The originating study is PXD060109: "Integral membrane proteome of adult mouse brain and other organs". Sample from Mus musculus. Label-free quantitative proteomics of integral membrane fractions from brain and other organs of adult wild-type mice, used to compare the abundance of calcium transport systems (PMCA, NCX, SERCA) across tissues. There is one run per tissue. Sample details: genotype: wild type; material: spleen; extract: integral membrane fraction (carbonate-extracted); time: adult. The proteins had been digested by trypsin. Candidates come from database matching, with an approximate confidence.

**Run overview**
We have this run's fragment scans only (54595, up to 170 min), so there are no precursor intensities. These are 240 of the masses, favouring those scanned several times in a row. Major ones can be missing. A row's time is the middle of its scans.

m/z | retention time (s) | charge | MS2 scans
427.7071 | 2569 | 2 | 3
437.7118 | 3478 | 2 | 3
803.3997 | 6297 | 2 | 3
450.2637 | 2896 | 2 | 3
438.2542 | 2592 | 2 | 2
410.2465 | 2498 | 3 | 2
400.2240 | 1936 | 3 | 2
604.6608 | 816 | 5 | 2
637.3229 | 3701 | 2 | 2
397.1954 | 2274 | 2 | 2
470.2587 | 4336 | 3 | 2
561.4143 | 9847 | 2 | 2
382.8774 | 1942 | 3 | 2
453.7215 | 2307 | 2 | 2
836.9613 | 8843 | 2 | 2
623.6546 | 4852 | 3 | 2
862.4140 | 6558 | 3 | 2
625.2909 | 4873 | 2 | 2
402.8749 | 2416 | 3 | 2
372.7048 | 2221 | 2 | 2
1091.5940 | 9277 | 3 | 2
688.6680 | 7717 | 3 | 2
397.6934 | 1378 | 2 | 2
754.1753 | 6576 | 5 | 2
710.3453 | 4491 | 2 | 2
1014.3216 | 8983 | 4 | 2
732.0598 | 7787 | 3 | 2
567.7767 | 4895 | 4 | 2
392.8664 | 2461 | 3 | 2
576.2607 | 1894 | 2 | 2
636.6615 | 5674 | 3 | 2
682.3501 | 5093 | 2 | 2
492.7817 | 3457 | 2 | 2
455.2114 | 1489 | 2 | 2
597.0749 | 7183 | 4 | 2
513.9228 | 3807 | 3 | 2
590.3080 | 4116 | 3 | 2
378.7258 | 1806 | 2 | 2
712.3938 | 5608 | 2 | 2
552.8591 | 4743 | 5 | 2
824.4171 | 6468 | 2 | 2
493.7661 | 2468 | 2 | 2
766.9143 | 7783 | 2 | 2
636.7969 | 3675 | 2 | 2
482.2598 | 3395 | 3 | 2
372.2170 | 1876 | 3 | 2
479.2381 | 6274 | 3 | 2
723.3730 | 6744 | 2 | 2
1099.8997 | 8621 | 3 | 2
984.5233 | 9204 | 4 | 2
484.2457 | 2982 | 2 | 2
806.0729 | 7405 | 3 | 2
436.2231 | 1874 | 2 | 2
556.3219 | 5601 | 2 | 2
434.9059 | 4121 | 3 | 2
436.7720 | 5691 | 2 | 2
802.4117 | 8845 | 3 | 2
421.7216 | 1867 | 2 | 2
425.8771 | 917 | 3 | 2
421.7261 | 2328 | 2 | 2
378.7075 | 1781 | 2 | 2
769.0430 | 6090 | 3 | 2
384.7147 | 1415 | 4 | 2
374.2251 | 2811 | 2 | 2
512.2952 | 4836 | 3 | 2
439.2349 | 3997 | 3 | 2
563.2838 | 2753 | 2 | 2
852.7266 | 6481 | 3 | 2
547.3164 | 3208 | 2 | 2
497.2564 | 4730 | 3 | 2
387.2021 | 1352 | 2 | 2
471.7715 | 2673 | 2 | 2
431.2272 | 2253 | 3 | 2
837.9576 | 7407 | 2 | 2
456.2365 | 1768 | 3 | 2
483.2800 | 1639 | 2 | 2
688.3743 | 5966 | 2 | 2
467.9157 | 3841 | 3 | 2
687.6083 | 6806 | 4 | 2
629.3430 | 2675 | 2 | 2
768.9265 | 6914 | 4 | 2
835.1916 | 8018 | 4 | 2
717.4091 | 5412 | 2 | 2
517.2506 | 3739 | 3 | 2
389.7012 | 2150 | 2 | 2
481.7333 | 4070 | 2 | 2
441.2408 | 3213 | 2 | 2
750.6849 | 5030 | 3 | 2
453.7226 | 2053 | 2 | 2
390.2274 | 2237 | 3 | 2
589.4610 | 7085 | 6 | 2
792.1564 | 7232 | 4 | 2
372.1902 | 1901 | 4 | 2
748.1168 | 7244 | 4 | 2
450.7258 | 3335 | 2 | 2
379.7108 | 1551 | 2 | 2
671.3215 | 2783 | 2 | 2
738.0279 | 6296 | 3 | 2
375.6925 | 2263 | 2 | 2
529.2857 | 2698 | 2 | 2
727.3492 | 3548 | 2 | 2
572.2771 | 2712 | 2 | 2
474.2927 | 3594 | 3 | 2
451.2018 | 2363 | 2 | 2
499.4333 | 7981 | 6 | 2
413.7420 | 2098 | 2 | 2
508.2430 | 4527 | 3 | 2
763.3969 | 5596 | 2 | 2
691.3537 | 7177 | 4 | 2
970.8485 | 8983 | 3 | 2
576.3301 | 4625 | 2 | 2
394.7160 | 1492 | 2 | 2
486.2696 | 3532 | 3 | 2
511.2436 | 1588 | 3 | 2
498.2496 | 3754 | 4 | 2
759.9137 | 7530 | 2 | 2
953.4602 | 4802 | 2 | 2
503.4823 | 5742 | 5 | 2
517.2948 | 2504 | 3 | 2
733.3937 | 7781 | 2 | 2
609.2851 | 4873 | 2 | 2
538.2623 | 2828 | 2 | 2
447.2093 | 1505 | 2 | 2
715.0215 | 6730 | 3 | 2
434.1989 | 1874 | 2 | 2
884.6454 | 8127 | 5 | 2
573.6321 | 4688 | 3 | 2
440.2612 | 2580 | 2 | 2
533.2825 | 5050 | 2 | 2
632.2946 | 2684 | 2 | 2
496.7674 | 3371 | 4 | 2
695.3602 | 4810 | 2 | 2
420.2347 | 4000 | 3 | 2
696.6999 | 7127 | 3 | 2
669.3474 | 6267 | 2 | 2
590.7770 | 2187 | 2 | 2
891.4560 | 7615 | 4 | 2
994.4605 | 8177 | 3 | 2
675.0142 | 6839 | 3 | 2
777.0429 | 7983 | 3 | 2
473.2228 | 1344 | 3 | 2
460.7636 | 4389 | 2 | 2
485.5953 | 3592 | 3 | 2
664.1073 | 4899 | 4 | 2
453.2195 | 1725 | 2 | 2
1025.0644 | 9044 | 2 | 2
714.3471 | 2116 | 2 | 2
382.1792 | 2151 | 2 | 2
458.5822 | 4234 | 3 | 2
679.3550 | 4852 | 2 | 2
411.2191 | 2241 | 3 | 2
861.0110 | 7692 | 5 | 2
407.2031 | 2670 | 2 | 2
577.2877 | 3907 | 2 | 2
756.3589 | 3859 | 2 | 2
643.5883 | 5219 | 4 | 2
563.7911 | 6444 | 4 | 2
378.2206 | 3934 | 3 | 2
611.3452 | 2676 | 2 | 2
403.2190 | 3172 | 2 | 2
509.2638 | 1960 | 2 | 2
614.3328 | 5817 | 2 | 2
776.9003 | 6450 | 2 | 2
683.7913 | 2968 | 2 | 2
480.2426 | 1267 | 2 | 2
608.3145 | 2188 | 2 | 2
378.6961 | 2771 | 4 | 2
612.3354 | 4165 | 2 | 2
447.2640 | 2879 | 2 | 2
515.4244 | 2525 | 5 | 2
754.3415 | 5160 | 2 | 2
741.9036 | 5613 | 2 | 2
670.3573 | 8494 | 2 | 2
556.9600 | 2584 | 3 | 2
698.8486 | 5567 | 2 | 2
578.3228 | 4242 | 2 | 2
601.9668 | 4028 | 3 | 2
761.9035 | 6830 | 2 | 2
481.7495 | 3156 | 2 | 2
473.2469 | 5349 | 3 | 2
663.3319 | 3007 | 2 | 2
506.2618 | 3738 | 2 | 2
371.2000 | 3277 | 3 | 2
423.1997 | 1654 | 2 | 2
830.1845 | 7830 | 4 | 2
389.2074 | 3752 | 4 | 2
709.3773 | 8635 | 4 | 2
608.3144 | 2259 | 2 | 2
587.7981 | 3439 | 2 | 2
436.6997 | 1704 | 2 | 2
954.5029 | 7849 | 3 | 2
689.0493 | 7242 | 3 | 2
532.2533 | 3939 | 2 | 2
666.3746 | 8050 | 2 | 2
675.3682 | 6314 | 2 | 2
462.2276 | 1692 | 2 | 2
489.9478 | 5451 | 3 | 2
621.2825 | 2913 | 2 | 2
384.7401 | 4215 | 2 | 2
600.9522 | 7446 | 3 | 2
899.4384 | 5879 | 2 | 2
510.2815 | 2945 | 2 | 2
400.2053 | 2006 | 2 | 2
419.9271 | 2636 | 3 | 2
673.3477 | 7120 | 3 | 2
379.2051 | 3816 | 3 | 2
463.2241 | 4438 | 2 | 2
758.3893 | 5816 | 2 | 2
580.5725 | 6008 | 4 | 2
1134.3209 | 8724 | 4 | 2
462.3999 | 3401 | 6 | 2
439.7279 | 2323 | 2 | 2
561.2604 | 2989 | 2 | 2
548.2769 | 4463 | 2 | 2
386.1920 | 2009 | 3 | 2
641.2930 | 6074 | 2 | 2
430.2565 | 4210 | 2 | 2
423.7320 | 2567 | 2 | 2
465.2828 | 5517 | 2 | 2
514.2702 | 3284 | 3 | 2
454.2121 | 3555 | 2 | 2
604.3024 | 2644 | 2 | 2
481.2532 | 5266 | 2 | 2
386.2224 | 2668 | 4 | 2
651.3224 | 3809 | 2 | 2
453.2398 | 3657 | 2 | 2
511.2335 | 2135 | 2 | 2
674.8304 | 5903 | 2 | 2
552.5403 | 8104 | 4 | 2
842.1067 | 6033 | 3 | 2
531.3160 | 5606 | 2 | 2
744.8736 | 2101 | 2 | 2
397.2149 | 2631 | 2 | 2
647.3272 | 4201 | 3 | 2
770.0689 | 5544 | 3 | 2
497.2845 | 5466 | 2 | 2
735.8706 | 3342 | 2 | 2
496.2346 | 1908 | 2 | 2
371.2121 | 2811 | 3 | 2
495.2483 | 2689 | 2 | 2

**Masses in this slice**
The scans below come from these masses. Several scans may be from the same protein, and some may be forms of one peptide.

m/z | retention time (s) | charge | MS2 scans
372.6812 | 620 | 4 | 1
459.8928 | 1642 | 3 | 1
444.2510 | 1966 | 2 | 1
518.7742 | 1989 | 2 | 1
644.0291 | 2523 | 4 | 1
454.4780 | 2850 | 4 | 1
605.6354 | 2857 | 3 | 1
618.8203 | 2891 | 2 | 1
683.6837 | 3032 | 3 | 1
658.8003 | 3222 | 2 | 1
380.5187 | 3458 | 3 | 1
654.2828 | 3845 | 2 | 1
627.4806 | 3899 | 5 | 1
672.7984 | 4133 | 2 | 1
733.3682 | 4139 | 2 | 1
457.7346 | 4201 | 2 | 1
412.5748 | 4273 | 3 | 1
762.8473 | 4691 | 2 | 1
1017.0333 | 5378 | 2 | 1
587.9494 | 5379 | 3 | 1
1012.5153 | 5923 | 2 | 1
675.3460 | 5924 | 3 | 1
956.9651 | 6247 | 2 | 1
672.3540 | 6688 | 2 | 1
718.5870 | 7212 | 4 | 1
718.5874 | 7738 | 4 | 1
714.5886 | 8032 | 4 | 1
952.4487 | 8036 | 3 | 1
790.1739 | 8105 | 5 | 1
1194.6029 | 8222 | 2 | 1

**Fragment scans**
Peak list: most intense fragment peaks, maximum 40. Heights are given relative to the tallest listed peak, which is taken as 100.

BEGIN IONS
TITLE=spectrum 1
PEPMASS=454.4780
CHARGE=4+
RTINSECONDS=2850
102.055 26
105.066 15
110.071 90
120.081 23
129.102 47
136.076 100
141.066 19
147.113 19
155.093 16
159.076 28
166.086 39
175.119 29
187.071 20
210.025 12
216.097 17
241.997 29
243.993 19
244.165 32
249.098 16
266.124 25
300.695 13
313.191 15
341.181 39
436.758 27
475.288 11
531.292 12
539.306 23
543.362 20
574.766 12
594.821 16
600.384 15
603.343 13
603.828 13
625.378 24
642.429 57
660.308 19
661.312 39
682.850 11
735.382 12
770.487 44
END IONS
Peaks accounted for: y3 341.181, y6 735.382, y9++ 539.306, y10++ 603.828, b2 216.097, y10-H2O++ 594.821, Imm-E 102.055, Imm-H 110.071, Imm-Y 136.076
Plausible peptides:
1. SQETYETLKHEKPPQ - 90%
Protein: High affinity immunoglobulin epsilon receptor subunit gamma (Fcer1g, P20491)

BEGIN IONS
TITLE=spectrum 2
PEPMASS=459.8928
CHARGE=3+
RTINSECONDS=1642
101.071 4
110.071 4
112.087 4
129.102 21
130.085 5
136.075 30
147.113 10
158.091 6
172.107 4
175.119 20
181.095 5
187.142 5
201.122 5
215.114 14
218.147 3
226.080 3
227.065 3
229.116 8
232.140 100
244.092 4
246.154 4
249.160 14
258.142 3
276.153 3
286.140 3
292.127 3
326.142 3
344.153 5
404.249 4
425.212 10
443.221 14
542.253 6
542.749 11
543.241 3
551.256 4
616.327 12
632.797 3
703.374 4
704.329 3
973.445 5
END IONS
Peaks accounted for: y1 147.113, y2 276.153, y3 404.249, y5 616.327, y8 973.445, y9++ 551.256, y10++ 632.797, y1-H2O 129.102, y1-NH3 130.085, y2-H2O 258.142, y9-H2O++ 542.253, b9-H2O++ 542.749, b9-NH3++ 543.241, a2 249.160, Imm-Q 101.071, Imm-Y 136.075
Plausible peptides:
1. LYQDQNPDKEK - 99%
Protein: Guanine nucleotide-binding protein subunit alpha-14 (Gna14, P30677)

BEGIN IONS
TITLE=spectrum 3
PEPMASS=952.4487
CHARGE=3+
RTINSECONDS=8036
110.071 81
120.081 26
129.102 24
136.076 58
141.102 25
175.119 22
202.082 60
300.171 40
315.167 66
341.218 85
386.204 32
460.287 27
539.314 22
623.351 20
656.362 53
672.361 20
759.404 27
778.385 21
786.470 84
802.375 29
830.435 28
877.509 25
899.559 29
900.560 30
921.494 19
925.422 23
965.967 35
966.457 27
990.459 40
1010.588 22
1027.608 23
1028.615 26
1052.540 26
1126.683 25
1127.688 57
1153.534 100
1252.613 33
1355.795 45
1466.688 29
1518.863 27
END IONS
Peaks accounted for: y1 175.119, y4 460.287, y6 672.361, y7 759.404, y8 830.435, y9 990.459, y10 1153.534, y11 1252.613, y17++ 965.967, b2 300.171, b7 925.422, b12 1466.688, b13++ 802.375, Imm-H 110.071, Imm-Y 136.076
Plausible peptides:
1. LWLEDHMPEALMHVYC[Carbamidomethyl]ASPDLATR - 90%
Protein: Platelet glycoprotein IX (Gp9, O88186)

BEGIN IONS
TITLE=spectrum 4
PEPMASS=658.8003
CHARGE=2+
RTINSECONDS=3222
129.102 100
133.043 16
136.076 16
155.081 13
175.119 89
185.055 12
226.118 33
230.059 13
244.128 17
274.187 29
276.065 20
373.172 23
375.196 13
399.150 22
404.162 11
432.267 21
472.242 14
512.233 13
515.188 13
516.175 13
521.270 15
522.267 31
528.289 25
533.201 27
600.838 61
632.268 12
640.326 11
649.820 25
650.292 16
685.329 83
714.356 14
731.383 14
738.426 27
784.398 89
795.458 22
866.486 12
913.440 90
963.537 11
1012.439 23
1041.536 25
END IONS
Peaks accounted for: y1 175.119, y3 375.196, y4 522.267, y5 685.329, y6 784.398, y7 913.440, y8 1041.536, y8++ 521.270, b2 276.065, b3 404.162, b4 533.201, b5 632.268, b4-H2O 515.188, b4-NH3 516.175, a1 133.043, precursor-NH3++ 650.292, internal DK 244.128, internal DKE 373.172, internal DKEV 472.242, Imm-Y 136.076
Plausible peptides:
1. C[Carbamidomethyl]DKEVYFAER - 99%
Protein: Cysteine-rich protein 1 (Crip1, P63254)

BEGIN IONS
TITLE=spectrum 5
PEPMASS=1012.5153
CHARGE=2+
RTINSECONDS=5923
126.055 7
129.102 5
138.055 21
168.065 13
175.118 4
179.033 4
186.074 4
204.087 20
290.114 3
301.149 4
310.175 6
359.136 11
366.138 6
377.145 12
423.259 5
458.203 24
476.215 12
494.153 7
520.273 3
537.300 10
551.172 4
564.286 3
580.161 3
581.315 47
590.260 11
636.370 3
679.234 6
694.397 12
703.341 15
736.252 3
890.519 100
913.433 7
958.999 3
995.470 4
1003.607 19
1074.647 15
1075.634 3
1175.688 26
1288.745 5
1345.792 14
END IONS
Peaks accounted for: y1 175.118, y5 581.315, y6 694.397, y8 890.519, y9 1003.607, y10 1074.647, y11 1175.688, y13 1345.792, b4 494.153, b5 551.172, b6 679.234, b7 736.252, y5-NH3 564.286, y12-NH3++ 636.370
Plausible peptides:
1. VNC[Trioxidation]EGQGLTALPVIPAHTR - 85%
2. anything else - 15%
Protein: Platelet glycoprotein IX (Gp9, O88186)

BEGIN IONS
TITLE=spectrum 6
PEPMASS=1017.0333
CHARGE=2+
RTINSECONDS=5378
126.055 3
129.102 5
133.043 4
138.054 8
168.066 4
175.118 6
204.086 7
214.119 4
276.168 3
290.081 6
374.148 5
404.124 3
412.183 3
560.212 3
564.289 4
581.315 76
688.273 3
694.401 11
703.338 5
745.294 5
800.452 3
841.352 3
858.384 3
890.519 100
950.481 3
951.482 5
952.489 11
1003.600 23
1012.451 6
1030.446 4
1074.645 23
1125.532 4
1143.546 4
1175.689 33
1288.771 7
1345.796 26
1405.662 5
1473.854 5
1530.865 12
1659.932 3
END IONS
Relative to scan 5, this peptide measures about 9.04 Da heavier. Shared peaks include that scan's y1, y5, y6, y8, y9, y10, y11 and y13. Shifted by that mass: that scan's b5 to 560.212, b6 to 688.273, b7 to 745.294.
Peaks accounted for: y1 175.118, y2 276.168, y5 581.315, y6 694.401, y8 890.519, y9 1003.600, y10 1074.645, y11 1175.689, y12 1288.771, y13 1345.796, y14 1473.854, y15 1530.865, y16 1659.932, b2 214.119, b3 374.148, b5 560.212, b6 688.273, b7 745.294, b8 858.384, b10 1030.446, b11 1143.546, y5-NH3 564.289, b8-NH3 841.352, b10-H2O 1012.451, b11-H2O 1125.532, internal C[Carbamidomethyl]E 290.081, internal NC[Carbamidomethyl]E 404.124, Imm-C(cam) 133.043
Plausible peptides:
1. VNC[Carbamidomethyl]EGQGLTALPVIPAHTR - 99%
Protein: Platelet glycoprotein IX (Gp9, O88186)

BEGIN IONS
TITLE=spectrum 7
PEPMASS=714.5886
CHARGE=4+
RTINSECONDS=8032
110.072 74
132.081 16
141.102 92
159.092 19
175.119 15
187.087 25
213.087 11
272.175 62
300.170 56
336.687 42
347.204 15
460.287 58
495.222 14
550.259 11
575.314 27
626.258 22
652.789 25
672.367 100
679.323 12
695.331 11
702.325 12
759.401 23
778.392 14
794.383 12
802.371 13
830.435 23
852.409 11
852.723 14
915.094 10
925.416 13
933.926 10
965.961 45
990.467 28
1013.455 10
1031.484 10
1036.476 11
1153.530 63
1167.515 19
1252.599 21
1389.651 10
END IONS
Same neutral mass as scan 3, in a different charge state and at about the same time. The peaks in common include scan 3's y4, y6, y7, y8, y9, y10, y11 and y17++.
Peaks accounted for: y1 175.119, y3 347.204, y4 460.287, y5 575.314, y6 672.367, y6++ 336.687, y7 759.401, y8 830.435, y9 990.467, y10 1153.530, y11 1252.599, y12 1389.651, y12++ 695.331, y17++ 965.961, y18++ 1031.484, y22+++ 852.723, b2 300.170, b6 794.383, b7 925.416, b13++ 802.371, b16++ 1013.455, a2 272.175, internal PD 213.087, internal LEDH 495.222, internal PEALMH 679.323, Imm-H 110.072, Imm-W 159.092
Plausible peptides:
1. LWLEDHMPEALMHVYC[Carbamidomethyl]ASPDLATR - 99%
Protein: Platelet glycoprotein IX (Gp9, O88186)

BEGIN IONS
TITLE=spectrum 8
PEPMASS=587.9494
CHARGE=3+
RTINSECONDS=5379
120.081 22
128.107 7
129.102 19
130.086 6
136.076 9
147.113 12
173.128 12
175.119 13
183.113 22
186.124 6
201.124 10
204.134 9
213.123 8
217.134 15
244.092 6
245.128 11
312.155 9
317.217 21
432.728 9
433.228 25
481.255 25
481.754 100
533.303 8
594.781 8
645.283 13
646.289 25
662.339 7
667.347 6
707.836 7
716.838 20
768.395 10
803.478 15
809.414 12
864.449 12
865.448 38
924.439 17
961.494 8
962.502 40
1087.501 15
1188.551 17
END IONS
Peaks accounted for: y1 175.119, y4 533.303, y5 662.339, y6 809.414, y7 924.439, y8 1087.501, y9 1188.551, y9++ 594.781, y11++ 716.838, b2 201.124, y11-H2O++ 707.836, b2-H2O 183.113, b3-H2O 312.155, a2 173.128, Imm-F 120.081, Imm-Y 136.076
Plausible peptides:
1. VTEPFTYDFEETKR - 99%
Protein: Interferon-activable protein 203 (Ifi203, O35368)

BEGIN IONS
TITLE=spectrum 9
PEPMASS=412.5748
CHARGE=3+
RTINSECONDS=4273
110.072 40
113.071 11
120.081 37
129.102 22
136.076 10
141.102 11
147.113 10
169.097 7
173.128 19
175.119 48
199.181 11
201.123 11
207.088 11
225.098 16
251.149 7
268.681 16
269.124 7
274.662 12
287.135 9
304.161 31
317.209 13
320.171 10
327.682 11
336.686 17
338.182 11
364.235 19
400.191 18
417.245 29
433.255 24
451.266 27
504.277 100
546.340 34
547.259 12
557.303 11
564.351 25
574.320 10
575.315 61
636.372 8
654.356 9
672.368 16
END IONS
Peaks accounted for: y1 175.119, y2 304.161, y3 417.245, y4 504.277, y5 575.315, y6 672.368, y6++ 336.686, b3 364.235, b4 451.266, b5 564.351, y2-NH3 287.135, y5-H2O 557.303, y6-H2O 654.356, y6-H2O++ 327.682, b4-H2O 433.255, b5-H2O 546.340, a2 199.181, internal PA-CO 141.102, internal PA 169.097, internal SL-CO 173.128, internal SL 201.123, internal HS-H2O 207.088, internal HS 225.098, internal IH 251.149, internal IHS-H2O 320.171, internal IHS 338.182, Imm-H 110.072
Plausible peptides:
1. LIHSLPASLER - 99%
Protein: fMet-Leu-Phe receptor (Fpr1, P33766)

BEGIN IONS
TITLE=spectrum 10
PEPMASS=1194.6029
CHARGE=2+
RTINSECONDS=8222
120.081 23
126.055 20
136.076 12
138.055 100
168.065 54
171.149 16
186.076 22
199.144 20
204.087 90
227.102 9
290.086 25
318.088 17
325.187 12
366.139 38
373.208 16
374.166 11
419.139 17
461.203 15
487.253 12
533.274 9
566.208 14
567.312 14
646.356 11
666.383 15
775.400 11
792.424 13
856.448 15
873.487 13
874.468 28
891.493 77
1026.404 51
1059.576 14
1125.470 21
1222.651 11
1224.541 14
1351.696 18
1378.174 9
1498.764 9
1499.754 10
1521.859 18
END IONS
Peaks accounted for: b8 792.424, b9 891.493, b11 1059.576, b12 1222.651, b13 1351.696, b14 1498.764, b6-NH3 533.274, b7-NH3 646.356, b8-NH3 775.400, b9-H2O 873.487, b9-NH3 874.468, internal PLN 325.187, internal TSDD 419.139, internal PAYE 461.203, internal PLNLE 567.312, internal PLNLEV 666.383, Imm-F 120.081, Imm-Y 136.076
Plausible peptides:
1. GPAPLNLEVPAYEFTSDDVVVVG - 90%
Protein: Cytochrome b-c1 complex subunit Rieske, mitochondrial (Uqcrfs1, Q9CR68)

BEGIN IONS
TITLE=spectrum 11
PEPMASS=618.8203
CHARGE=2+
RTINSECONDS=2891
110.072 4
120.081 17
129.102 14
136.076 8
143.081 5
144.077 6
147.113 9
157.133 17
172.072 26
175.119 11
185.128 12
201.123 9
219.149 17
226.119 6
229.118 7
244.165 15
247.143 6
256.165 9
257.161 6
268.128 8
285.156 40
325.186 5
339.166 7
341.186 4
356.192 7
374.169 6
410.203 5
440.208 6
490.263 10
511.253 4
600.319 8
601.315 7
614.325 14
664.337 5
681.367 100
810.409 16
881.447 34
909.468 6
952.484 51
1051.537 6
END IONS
Peaks accounted for: y1 175.119, y7 681.367, y7++ 341.186, y8 810.409, y9 881.447, y10 952.484, b2 172.072, b3 285.156, b4 356.192, y7-NH3 664.337, b3-NH3 268.128, b4-NH3 339.166, b5-NH3 410.203, a2 144.077, a3 257.161, internal AA 143.081, internal LA-CO 157.133, internal LA 185.128, internal LAA 256.165
Plausible peptides:
1. NGLAAEPGPTGPR - 99%
Protein: Sphingosine-1-phosphate phosphatase 1 (Sgpp1, Q9JI99)

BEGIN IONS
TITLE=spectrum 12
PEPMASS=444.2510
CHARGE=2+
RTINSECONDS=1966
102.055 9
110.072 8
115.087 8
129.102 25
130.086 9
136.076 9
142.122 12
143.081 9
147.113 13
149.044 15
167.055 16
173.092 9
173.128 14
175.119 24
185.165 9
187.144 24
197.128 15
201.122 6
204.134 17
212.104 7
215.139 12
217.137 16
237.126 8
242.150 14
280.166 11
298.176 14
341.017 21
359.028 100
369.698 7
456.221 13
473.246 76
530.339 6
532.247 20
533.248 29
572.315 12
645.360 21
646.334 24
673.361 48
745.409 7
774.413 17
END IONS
Peaks accounted for: y1 175.119, y4 473.246, y4++ 237.126, y5 572.315, y6 673.361, y7 774.413, b2 215.139, y4-NH3 456.221, b2-H2O 197.128, b3-H2O 298.176, a2 187.144
Plausible peptides:
1. LTTVPNSR - 99%
Protein: fMet-Leu-Phe receptor (Fpr1, P33766)

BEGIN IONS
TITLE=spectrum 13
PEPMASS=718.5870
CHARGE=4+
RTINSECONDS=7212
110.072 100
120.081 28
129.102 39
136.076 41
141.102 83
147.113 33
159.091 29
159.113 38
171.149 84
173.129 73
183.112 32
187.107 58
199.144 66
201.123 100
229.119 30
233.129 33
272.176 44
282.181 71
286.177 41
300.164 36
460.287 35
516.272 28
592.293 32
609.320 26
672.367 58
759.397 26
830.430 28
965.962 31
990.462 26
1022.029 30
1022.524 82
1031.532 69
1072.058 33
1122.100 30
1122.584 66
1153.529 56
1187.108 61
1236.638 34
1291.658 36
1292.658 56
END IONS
Compared with scan 7, this peptide measures about 15.99 Da heavier. The peaks in common include scan 7's y4, y6, y7, y8, y9, y10 and y17++.
Peaks accounted for: y4 460.287, y6 672.367, y7 759.397, y8 830.430, y9 990.462, y10 1153.529, y17++ 965.962, a2 272.176, internal LAT 286.177, Imm-H 110.072, Imm-Y 136.076, Imm-W 159.091
Plausible peptides:
1. LWLEDHM[Oxidation]PEALMHVYC[Carbamidomethyl]ASPDLATR - 85%
2. LWLEDHMPEALM[Oxidation]HVYC[Carbamidomethyl]ASPDLATR - 5%
Protein: Platelet glycoprotein IX (Gp9, O88186)

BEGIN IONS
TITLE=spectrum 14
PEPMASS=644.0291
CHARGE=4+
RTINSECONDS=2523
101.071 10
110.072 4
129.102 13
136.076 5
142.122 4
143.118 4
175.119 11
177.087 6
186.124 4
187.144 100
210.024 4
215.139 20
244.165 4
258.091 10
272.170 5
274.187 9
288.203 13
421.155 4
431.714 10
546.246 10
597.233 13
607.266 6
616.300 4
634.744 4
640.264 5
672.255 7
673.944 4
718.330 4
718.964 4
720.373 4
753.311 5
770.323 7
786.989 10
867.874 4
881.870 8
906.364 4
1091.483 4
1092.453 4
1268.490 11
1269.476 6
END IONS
Peaks accounted for: y2 177.087, y5 597.233, y10 1268.490, y10++ 634.744, y20+++ 753.311, y21+++ 786.989, b2 215.139, a2 187.144, internal GK 186.124, internal PC[Carbamidomethyl] 258.091, internal PYC[Carbamidomethyl] 421.155, internal PYC[Carbamidomethyl]NH 672.255, Imm-H 110.072, Imm-Y 136.076
Plausible peptides:
1. TLTSGGHAEHEGKPYC[Carbamidomethyl]NHPC[Carbamidomethyl]YSA - 60%
2. anything else - 40%
Protein: Cysteine-rich protein 1 (Crip1, P63254), if the peptide is right

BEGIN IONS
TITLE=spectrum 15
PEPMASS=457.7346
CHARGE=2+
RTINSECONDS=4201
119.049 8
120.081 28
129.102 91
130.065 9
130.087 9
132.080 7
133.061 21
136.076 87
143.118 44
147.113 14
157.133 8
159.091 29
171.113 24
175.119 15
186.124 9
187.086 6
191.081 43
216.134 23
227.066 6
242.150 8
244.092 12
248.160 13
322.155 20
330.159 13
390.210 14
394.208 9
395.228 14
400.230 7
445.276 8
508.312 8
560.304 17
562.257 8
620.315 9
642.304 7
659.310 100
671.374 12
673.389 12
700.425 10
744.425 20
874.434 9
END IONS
Peaks accounted for: y1 147.113, y2 248.160, y3 395.228, y4 508.312, y5 671.374, b2 244.092, y1-H2O 129.102, y1-NH3 130.087, b2-NH3 227.066, Imm-F 120.081, Imm-Y 136.076
Plausible peptides:
1. DQYLFTK - 99%
Protein: Mitochondrial inner membrane m-AAA protease component paraplegin (Spg7, Q3ULF4)
Likely co-fragmented peptide: YWFSKPGDQSR, 3+, precursor 457.55. Ions: y1 175.119, y3 390.210, y5 562.257, y6 659.310, y8 874.434

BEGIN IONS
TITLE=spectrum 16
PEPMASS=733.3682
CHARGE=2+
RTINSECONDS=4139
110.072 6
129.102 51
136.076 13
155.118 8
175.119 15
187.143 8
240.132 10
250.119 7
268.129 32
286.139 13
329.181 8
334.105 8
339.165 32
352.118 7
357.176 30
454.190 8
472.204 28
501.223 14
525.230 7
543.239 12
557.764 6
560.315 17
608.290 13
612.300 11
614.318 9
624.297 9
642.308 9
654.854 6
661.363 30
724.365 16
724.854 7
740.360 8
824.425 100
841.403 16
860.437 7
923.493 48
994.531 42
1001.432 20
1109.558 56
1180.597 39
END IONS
Peaks accounted for: y1 175.119, y5 560.315, y6 661.363, y7 824.425, y8 923.493, y9 994.531, y10 1109.558, y11 1180.597, y12++ 654.854, b2 286.139, b3 357.176, b4 472.204, b5 543.239, b6 642.308, b2-H2O 268.129, b3-H2O 339.165, b4-H2O 454.190, b5-H2O 525.230, b6-H2O 624.297, a3 329.181, a6 614.318, precursor-H2O++ 724.365, precursor-NH3++ 724.854, Imm-Y 136.076
Plausible peptides:
1. [Formyl]-EKADAVYTGLNTR - 85%
2. anything else - 15%
Protein: High affinity immunoglobulin epsilon receptor subunit gamma (Fcer1g, P20491)

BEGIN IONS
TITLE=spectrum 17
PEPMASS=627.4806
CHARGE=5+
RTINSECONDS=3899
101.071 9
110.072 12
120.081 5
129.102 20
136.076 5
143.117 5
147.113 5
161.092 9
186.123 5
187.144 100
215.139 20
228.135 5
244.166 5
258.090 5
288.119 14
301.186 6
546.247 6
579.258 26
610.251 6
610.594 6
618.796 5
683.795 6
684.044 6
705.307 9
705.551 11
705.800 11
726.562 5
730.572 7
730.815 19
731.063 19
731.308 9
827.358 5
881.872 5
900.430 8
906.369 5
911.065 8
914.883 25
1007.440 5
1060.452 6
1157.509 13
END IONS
Peaks accounted for: y1 147.113, y2 244.166, y3 301.186, y8 900.430, y9 1060.452, y10 1157.509, y10++ 579.258, y15++ 914.883, y15+++ 610.251, y17++ 1007.440, y21+++ 827.358, y24+++ 911.065, b2 215.139, y1-H2O 129.102, y15-NH3++ 906.369, a2 187.144, internal GK 186.123, internal PC[Carbamidomethyl] 258.090, Imm-H 110.072, Imm-F 120.081, Imm-Y 136.076
Plausible peptides:
1. TLTSGGHAEHEGKPYC[Carbamidomethyl]NHPC[Carbamidomethyl]YSAMFGPK - 90%
Protein: Cysteine-rich protein 1 (Crip1, P63254)

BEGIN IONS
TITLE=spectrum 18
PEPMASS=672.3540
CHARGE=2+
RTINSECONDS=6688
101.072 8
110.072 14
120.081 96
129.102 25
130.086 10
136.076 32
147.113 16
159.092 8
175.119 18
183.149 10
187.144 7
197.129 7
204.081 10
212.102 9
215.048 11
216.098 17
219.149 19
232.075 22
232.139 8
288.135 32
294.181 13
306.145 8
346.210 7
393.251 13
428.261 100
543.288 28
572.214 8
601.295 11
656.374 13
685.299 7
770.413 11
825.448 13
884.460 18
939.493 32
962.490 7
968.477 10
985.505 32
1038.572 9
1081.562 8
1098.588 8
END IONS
Peaks accounted for: y1 147.113, y2 294.181, y3 393.251, y7 825.448, y8 939.493, y9 1038.572, b3 306.145, y1-H2O 129.102, y1-NH3 130.086, b3-H2O 288.135, internal FVV 346.210, Imm-F 120.081
Plausible peptides:
1. GTFVNGEFVVFK - 99%
Protein: Interferon-activable protein 203 (Ifi203, O35368)
Likely co-fragmented peptide: AC[Carbamidomethyl]ADATLSQITNNIDPVGR, 3+, precursor 672.67. Ions: y1 175.119, b2 232.075, y2 232.139, y4 428.261, y5 543.288, y6 656.374, y7 770.413, y8 884.460, y9 985.505, y10 1098.588

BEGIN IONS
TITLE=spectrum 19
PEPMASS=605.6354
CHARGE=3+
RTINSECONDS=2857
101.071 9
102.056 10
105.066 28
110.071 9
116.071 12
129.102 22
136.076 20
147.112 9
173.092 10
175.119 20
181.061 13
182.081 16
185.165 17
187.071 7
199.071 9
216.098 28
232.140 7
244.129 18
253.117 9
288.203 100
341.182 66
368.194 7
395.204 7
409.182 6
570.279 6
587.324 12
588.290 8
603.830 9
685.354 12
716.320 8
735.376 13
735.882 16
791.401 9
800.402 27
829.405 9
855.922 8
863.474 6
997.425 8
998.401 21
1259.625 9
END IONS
Same neutral mass as scan 1, at another charge and at about the same time. The peaks in common include scan 1's b2, y3, y6 and y10++.
Peaks accounted for: y2 244.129, y3 341.182, y6 735.376, y6++ 368.194, y7 863.474, y10++ 603.830, y11++ 685.354, y12++ 735.882, y13++ 800.402, b2 216.098, y13-H2O++ 791.401, y14-NH3++ 855.922, b2-NH3 199.071, internal KHE 395.204, Imm-Q 101.071, Imm-E 102.056, Imm-H 110.071, Imm-Y 136.076
Plausible peptides:
1. SQETYETLKHEKPPQ - 99%
Protein: High affinity immunoglobulin epsilon receptor subunit gamma (Fcer1g, P20491)

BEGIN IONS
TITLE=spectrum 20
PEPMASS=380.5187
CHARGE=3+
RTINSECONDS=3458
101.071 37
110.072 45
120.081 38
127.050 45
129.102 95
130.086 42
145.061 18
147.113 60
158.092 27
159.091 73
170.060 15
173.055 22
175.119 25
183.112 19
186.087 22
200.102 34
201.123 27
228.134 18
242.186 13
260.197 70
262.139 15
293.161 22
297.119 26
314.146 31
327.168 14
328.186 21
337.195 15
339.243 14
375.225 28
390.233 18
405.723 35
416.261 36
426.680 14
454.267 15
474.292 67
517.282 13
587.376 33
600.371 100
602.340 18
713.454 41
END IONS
Peaks accounted for: y1 147.113, y2 260.197, y4 517.282, y5++ 337.195, y6++ 405.723, y1-H2O 129.102, y1-NH3 130.086, y2-H2O 242.186, Imm-H 110.072, Imm-W 159.091
Plausible peptides:
1. [Formyl]-DWHRPC[Carbamidomethyl]LK - 85%
2. anything else - 15%
Protein: Cysteine-rich protein 1 (Crip1, P63254)

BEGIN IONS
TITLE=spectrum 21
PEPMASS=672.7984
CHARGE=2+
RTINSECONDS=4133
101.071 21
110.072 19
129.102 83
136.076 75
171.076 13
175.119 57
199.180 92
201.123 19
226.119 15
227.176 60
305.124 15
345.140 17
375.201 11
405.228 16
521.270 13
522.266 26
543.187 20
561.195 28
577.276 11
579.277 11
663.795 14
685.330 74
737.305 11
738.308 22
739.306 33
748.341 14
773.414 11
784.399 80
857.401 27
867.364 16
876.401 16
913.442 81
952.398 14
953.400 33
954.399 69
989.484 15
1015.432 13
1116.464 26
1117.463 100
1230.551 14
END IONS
Relative to scan 4, the neutral mass is about 28.00 Da heavier. Recurring here: that scan's y1, y3, y4, y5, y6, y7 and y8++. Moved by the same mass: scan 4's b4 to 561.195.
Peaks accounted for: y1 175.119, y3 375.201, y4 522.266, y5 685.330, y6 784.399, y7 913.442, y8++ 521.270, b4 561.195, b4-H2O 543.187, precursor-H2O++ 663.795, Imm-Y 136.076
Plausible peptides:
1. [Formyl]-C[Carbamidomethyl]DKEVYFAER - 80%
2. anything else - 20%
Protein: Cysteine-rich protein 1 (Crip1, P63254), if the peptide is right

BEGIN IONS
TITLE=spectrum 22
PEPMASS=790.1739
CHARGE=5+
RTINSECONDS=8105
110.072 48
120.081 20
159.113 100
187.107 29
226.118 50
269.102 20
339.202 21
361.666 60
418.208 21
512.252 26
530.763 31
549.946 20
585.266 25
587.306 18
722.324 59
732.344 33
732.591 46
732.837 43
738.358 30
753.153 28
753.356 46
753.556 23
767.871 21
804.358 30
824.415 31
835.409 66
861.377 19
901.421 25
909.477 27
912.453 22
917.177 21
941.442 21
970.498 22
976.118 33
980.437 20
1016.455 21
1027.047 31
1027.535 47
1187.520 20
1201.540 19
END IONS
Peaks accounted for: y7 912.453, y9 1187.520, y12++ 804.358, y13++ 861.377, y15++ 980.437, y19++ 1201.540, y23+++ 976.118, b2 187.107, y9-H2O++ 585.266, b8-H2O 753.356, a2 159.113, internal PGA 226.118, internal LPQ 339.202, Imm-H 110.072, Imm-F 120.081
Plausible peptides:
1. SVPPGAFDHLPQLWDLDVTHNPWHC[Carbamidomethyl]DC[Carbamidomethyl]SLTYLR - 90%
Protein: Platelet glycoprotein IX (Gp9, O88186)

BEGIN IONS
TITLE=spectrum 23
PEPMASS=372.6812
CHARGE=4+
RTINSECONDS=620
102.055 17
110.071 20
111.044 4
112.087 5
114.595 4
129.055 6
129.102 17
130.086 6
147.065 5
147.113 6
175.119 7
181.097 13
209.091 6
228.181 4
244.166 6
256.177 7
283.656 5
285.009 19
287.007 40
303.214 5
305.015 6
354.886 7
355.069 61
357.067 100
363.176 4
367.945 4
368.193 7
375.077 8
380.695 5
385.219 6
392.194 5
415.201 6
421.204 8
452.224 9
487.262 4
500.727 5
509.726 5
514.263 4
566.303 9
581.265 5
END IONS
Peaks accounted for: y1 147.113, y2 244.166, y5 566.303, y5++ 283.656, y7++ 380.695, y10+++ 392.194, y11+++ 421.204, y1-H2O 129.102, y1-NH3 130.086, y9-H2O++ 500.727, b2-H2O 209.091, b4-H2O 452.224, b5-H2O 581.265, a1 102.055, Imm-H 110.071, Imm-R-NH3 112.087
Plausible peptides:
1. EPSREEGHHQGPK - 99%
Protein: Interferon-activable protein 203 (Ifi203, O35368)

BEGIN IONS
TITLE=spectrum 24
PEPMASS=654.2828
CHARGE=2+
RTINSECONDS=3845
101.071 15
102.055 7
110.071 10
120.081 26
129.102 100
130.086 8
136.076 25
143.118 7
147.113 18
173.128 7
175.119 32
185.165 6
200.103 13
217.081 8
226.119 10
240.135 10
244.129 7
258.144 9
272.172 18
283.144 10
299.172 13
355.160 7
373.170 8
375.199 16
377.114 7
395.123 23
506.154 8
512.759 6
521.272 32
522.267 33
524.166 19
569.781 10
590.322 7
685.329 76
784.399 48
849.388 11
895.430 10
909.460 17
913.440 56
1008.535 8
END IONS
Against scan 4, the neutral mass is about 9.04 Da lighter. Shared peaks include that scan's y1, y3, y4, y5, y6, y7 and y8++. Shifted by that mass: that scan's b3 to 395.123, b4 to 524.166.
Peaks accounted for: y1 175.119, y3 375.199, y4 522.267, y5 685.329, y6 784.399, y7 913.440, y8++ 521.272, b3 395.123, b4 524.166, y7-H2O 895.430, y8-NH3++ 512.759, y9-H2O++ 569.781, b3-H2O 377.114, b4-H2O 506.154, internal KE-H2O 240.135, internal DK 244.129, internal KE 258.144, internal DKE-H2O 355.160, internal DKE 373.170, Imm-E 102.055, Imm-F 120.081, Imm-Y 136.076
Plausible peptides:
1. C[Trioxidation]DKEVYFAER - 85%
2. anything else - 15%
Protein: Cysteine-rich protein 1 (Crip1, P63254)

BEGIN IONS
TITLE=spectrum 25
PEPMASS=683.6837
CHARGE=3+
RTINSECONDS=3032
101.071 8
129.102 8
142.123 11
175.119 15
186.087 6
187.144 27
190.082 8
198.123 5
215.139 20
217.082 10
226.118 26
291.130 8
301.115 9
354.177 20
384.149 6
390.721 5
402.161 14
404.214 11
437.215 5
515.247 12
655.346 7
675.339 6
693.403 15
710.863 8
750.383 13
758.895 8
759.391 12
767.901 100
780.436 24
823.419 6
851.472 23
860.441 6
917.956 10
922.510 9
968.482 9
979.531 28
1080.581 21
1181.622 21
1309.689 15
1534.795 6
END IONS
Peaks accounted for: no ion series assigned
Plausible peptides: unassigned

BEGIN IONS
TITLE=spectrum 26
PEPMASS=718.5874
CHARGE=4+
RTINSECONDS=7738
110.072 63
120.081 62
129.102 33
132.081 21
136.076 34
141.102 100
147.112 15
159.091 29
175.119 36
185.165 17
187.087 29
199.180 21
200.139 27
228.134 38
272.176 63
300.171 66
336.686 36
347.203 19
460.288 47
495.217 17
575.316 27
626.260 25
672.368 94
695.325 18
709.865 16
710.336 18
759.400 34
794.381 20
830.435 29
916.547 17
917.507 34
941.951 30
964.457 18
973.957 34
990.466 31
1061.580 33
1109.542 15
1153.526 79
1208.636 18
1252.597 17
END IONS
The same precursor as scan 13, but 9 min later. A modification may sit on another residue here, which would move the fragments between the two sites. Recurring here: scan 13's y4, y6, y7, y8, y9 and y10.
Peaks accounted for: y1 175.119, y3 347.203, y4 460.288, y5 575.316, y6 672.368, y6++ 336.686, y7 759.400, y8 830.435, y9 990.466, y10 1153.526, y11 1252.597, y12++ 695.325, y17++ 973.957, b2 300.171, b6 794.381, a2 272.176, internal LEDH 495.217, Imm-H 110.072, Imm-Y 136.076, Imm-W 159.091
Plausible peptides:
1. LWLEDHMPEALM[Oxidation]HVYC[Carbamidomethyl]ASPDLATR - 95%
2. LWLEDHM[Oxidation]PEALMHVYC[Carbamidomethyl]ASPDLATR - 5%
Protein: Platelet glycoprotein IX (Gp9, O88186)

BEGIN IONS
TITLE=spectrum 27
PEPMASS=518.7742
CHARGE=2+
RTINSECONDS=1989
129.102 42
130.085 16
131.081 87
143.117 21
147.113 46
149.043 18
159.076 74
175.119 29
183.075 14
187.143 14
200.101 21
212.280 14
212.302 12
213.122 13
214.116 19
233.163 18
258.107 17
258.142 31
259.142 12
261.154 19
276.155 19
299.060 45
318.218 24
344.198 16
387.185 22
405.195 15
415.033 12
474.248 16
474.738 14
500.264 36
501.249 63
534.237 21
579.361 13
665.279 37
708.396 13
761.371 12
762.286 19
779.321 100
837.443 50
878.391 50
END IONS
Peaks accounted for: no ion series assigned
Plausible peptides: unidentified
Part of the spectrum fits: SAVNMEEEK, 2+, precursor 518.73. Ions: y1 147.113, b2 159.076, b3 258.142, y2 276.155, y3 405.195, y4 534.237, y5 665.279, y6 779.321, y7 878.391

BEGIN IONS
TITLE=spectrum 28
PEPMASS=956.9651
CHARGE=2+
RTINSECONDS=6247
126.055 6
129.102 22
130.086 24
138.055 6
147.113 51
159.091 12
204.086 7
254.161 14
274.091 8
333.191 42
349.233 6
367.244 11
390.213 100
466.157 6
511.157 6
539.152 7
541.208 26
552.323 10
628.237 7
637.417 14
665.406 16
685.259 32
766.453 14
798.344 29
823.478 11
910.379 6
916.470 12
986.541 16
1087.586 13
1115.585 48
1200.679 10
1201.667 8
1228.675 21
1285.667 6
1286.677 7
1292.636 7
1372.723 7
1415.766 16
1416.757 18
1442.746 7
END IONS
Peaks accounted for: y1 147.113, y2 333.191, y3 390.213, y4 541.208, y5 628.237, y6 685.259, y7 798.344, b2 254.161, b3 367.244, b5 552.323, b6 665.406, b7 766.453, b8 823.478, b9 986.541, b10 1115.585, b11 1228.675, b13 1372.723, y1-H2O 129.102, y1-NH3 130.086, b3-H2O 349.233, a6 637.417, a10 1087.586, a11 1200.679, Imm-W 159.091
Plausible peptides:
1. RPLGQLTGYELGSC[Trioxidation]GWK - 90%
Protein: Platelet glycoprotein IX (Gp9, O88186)

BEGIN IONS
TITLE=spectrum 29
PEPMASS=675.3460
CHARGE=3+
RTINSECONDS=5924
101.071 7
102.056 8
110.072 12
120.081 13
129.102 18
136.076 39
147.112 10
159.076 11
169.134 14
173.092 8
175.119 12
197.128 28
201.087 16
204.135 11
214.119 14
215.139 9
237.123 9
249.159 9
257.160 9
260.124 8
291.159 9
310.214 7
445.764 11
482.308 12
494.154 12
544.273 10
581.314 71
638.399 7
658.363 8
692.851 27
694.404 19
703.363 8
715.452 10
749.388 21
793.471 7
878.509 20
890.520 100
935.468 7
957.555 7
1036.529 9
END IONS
Peaks accounted for: y1 175.119, y5 581.314, y5++ 291.159, y6 694.404, y7 793.471, y8 890.520, y8++ 445.764, b2 214.119, b4 494.154, internal PV-CO 169.134, internal TA 173.092, internal PV 197.128, internal LT 215.139, internal LPV 310.214, Imm-Q 101.071, Imm-E 102.056, Imm-H 110.072
Plausible peptides:
1. VNC[Trioxidation]EGQGLTALPVIPAHTR - 40%
2. anything else - 60%
Protein: Platelet glycoprotein IX (Gp9, O88186), if the peptide is right

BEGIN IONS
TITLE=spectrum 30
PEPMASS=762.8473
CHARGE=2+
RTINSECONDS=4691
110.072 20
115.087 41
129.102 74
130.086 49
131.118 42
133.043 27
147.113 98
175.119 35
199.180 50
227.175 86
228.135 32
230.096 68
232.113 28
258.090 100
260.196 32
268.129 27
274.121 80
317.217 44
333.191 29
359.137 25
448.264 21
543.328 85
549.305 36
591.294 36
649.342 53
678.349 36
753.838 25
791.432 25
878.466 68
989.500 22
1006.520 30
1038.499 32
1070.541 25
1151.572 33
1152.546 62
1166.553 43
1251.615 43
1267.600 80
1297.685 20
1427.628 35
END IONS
Peaks accounted for: y1 147.113, y2 260.196, y3 317.217, y5 549.305, y6 678.349, y7 791.432, y8 878.466, y9 1006.520, y10 1166.553, y11 1267.600, y12 1427.628, b2 258.090, b3 359.137, y1-H2O 129.102, y1-NH3 130.086, y9-NH3 989.500, a2 230.096, precursor-H2O++ 753.838, Imm-C(cam) 133.043
Plausible peptides:
1. PC[Carbamidomethyl]TC[Carbamidomethyl]QSLETMGLK - 99%
Protein: Platelet glycoprotein IX (Gp9, O88186)

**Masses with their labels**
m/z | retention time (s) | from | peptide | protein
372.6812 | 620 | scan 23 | EPSREEGHHQGPK | Ifi203
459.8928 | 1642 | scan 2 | LYQDQNPDKEK | Gna14
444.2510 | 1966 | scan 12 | LTTVPNSR | Fpr1
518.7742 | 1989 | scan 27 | not assigned | -
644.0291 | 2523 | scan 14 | TLTSGGHAEHEGKPYC[Carbamidomethyl]NHPC[Carbamidomethyl]YSA (uncertain) | Crip1, if the peptide is right
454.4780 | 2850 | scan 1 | SQETYETLKHEKPPQ | Fcer1g
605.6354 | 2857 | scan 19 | SQETYETLKHEKPPQ | Fcer1g
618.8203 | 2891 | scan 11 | NGLAAEPGPTGPR | Sgpp1
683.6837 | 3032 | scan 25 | not assigned | -
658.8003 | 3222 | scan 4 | C[Carbamidomethyl]DKEVYFAER | Crip1
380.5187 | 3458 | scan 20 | [Formyl]-DWHRPC[Carbamidomethyl]LK | Crip1
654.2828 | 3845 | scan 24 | C[Trioxidation]DKEVYFAER | Crip1
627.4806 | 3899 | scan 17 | TLTSGGHAEHEGKPYC[Carbamidomethyl]NHPC[Carbamidomethyl]YSAMFGPK | Crip1
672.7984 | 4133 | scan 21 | [Formyl]-C[Carbamidomethyl]DKEVYFAER (uncertain) | Crip1, if the peptide is right
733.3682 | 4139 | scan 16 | [Formyl]-EKADAVYTGLNTR | Fcer1g
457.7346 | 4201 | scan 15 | DQYLFTK | Spg7
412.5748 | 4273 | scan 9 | LIHSLPASLER | Fpr1
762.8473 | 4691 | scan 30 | PC[Carbamidomethyl]TC[Carbamidomethyl]QSLETMGLK | Gp9
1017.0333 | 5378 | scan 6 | VNC[Carbamidomethyl]EGQGLTALPVIPAHTR | Gp9
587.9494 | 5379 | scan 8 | VTEPFTYDFEETKR | Ifi203
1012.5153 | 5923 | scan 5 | VNC[Trioxidation]EGQGLTALPVIPAHTR | Gp9
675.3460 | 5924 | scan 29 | VNC[Trioxidation]EGQGLTALPVIPAHTR (only a guess) | Gp9, if the peptide is right
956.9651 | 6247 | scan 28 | RPLGQLTGYELGSC[Trioxidation]GWK | Gp9
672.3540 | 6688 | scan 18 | GTFVNGEFVVFK | Ifi203
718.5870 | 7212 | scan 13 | LWLEDHM[Oxidation]PEALMHVYC[Carbamidomethyl]ASPDLATR (site uncertain) | Gp9
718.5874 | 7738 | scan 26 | LWLEDHMPEALM[Oxidation]HVYC[Carbamidomethyl]ASPDLATR (site uncertain) | Gp9
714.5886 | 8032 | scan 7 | LWLEDHMPEALMHVYC[Carbamidomethyl]ASPDLATR | Gp9
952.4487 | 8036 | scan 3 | LWLEDHMPEALMHVYC[Carbamidomethyl]ASPDLATR | Gp9
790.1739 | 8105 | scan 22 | SVPPGAFDHLPQLWDLDVTHNPWHC[Carbamidomethyl]DC[Carbamidomethyl]SLTYLR | Gp9
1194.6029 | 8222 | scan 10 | GPAPLNLEVPAYEFTSDDVVVVG | Uqcrfs1

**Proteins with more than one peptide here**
- Scans 1, 16 and 19: 2 peptides of High affinity immunoglobulin epsilon receptor subunit gamma (Fcer1g, P20491). These scans cover residues 59-86 of its 86 residues.
- Scans 3, 5, 6, 7, 13, 22, 26, 28 and 30: 5 peptides of Platelet glycoprotein IX (Gp9, O88186). These scans cover residues 23-54 and 65-138 of its 177 residues. Scan 29 may belong here too.
- Scans 4, 17, 20 and 24: 3 peptides of Cysteine-rich protein 1 (Crip1, P63254). These scans cover residues 7-16, 23-30 and 37-64 of its 77 residues. Scans 14 and 21 may belong here too.
- Scans 8, 18 and 23: 3 peptides of Interferon-activable protein 203 (Ifi203, O35368). These scans cover residues 194-206, 213-226 and 312-323 of its 408 residues.
- Scans 9 and 12: 2 peptides of fMet-Leu-Phe receptor (Fpr1, P33766). These scans cover residues 172-179 and 323-333 of its 364 residues.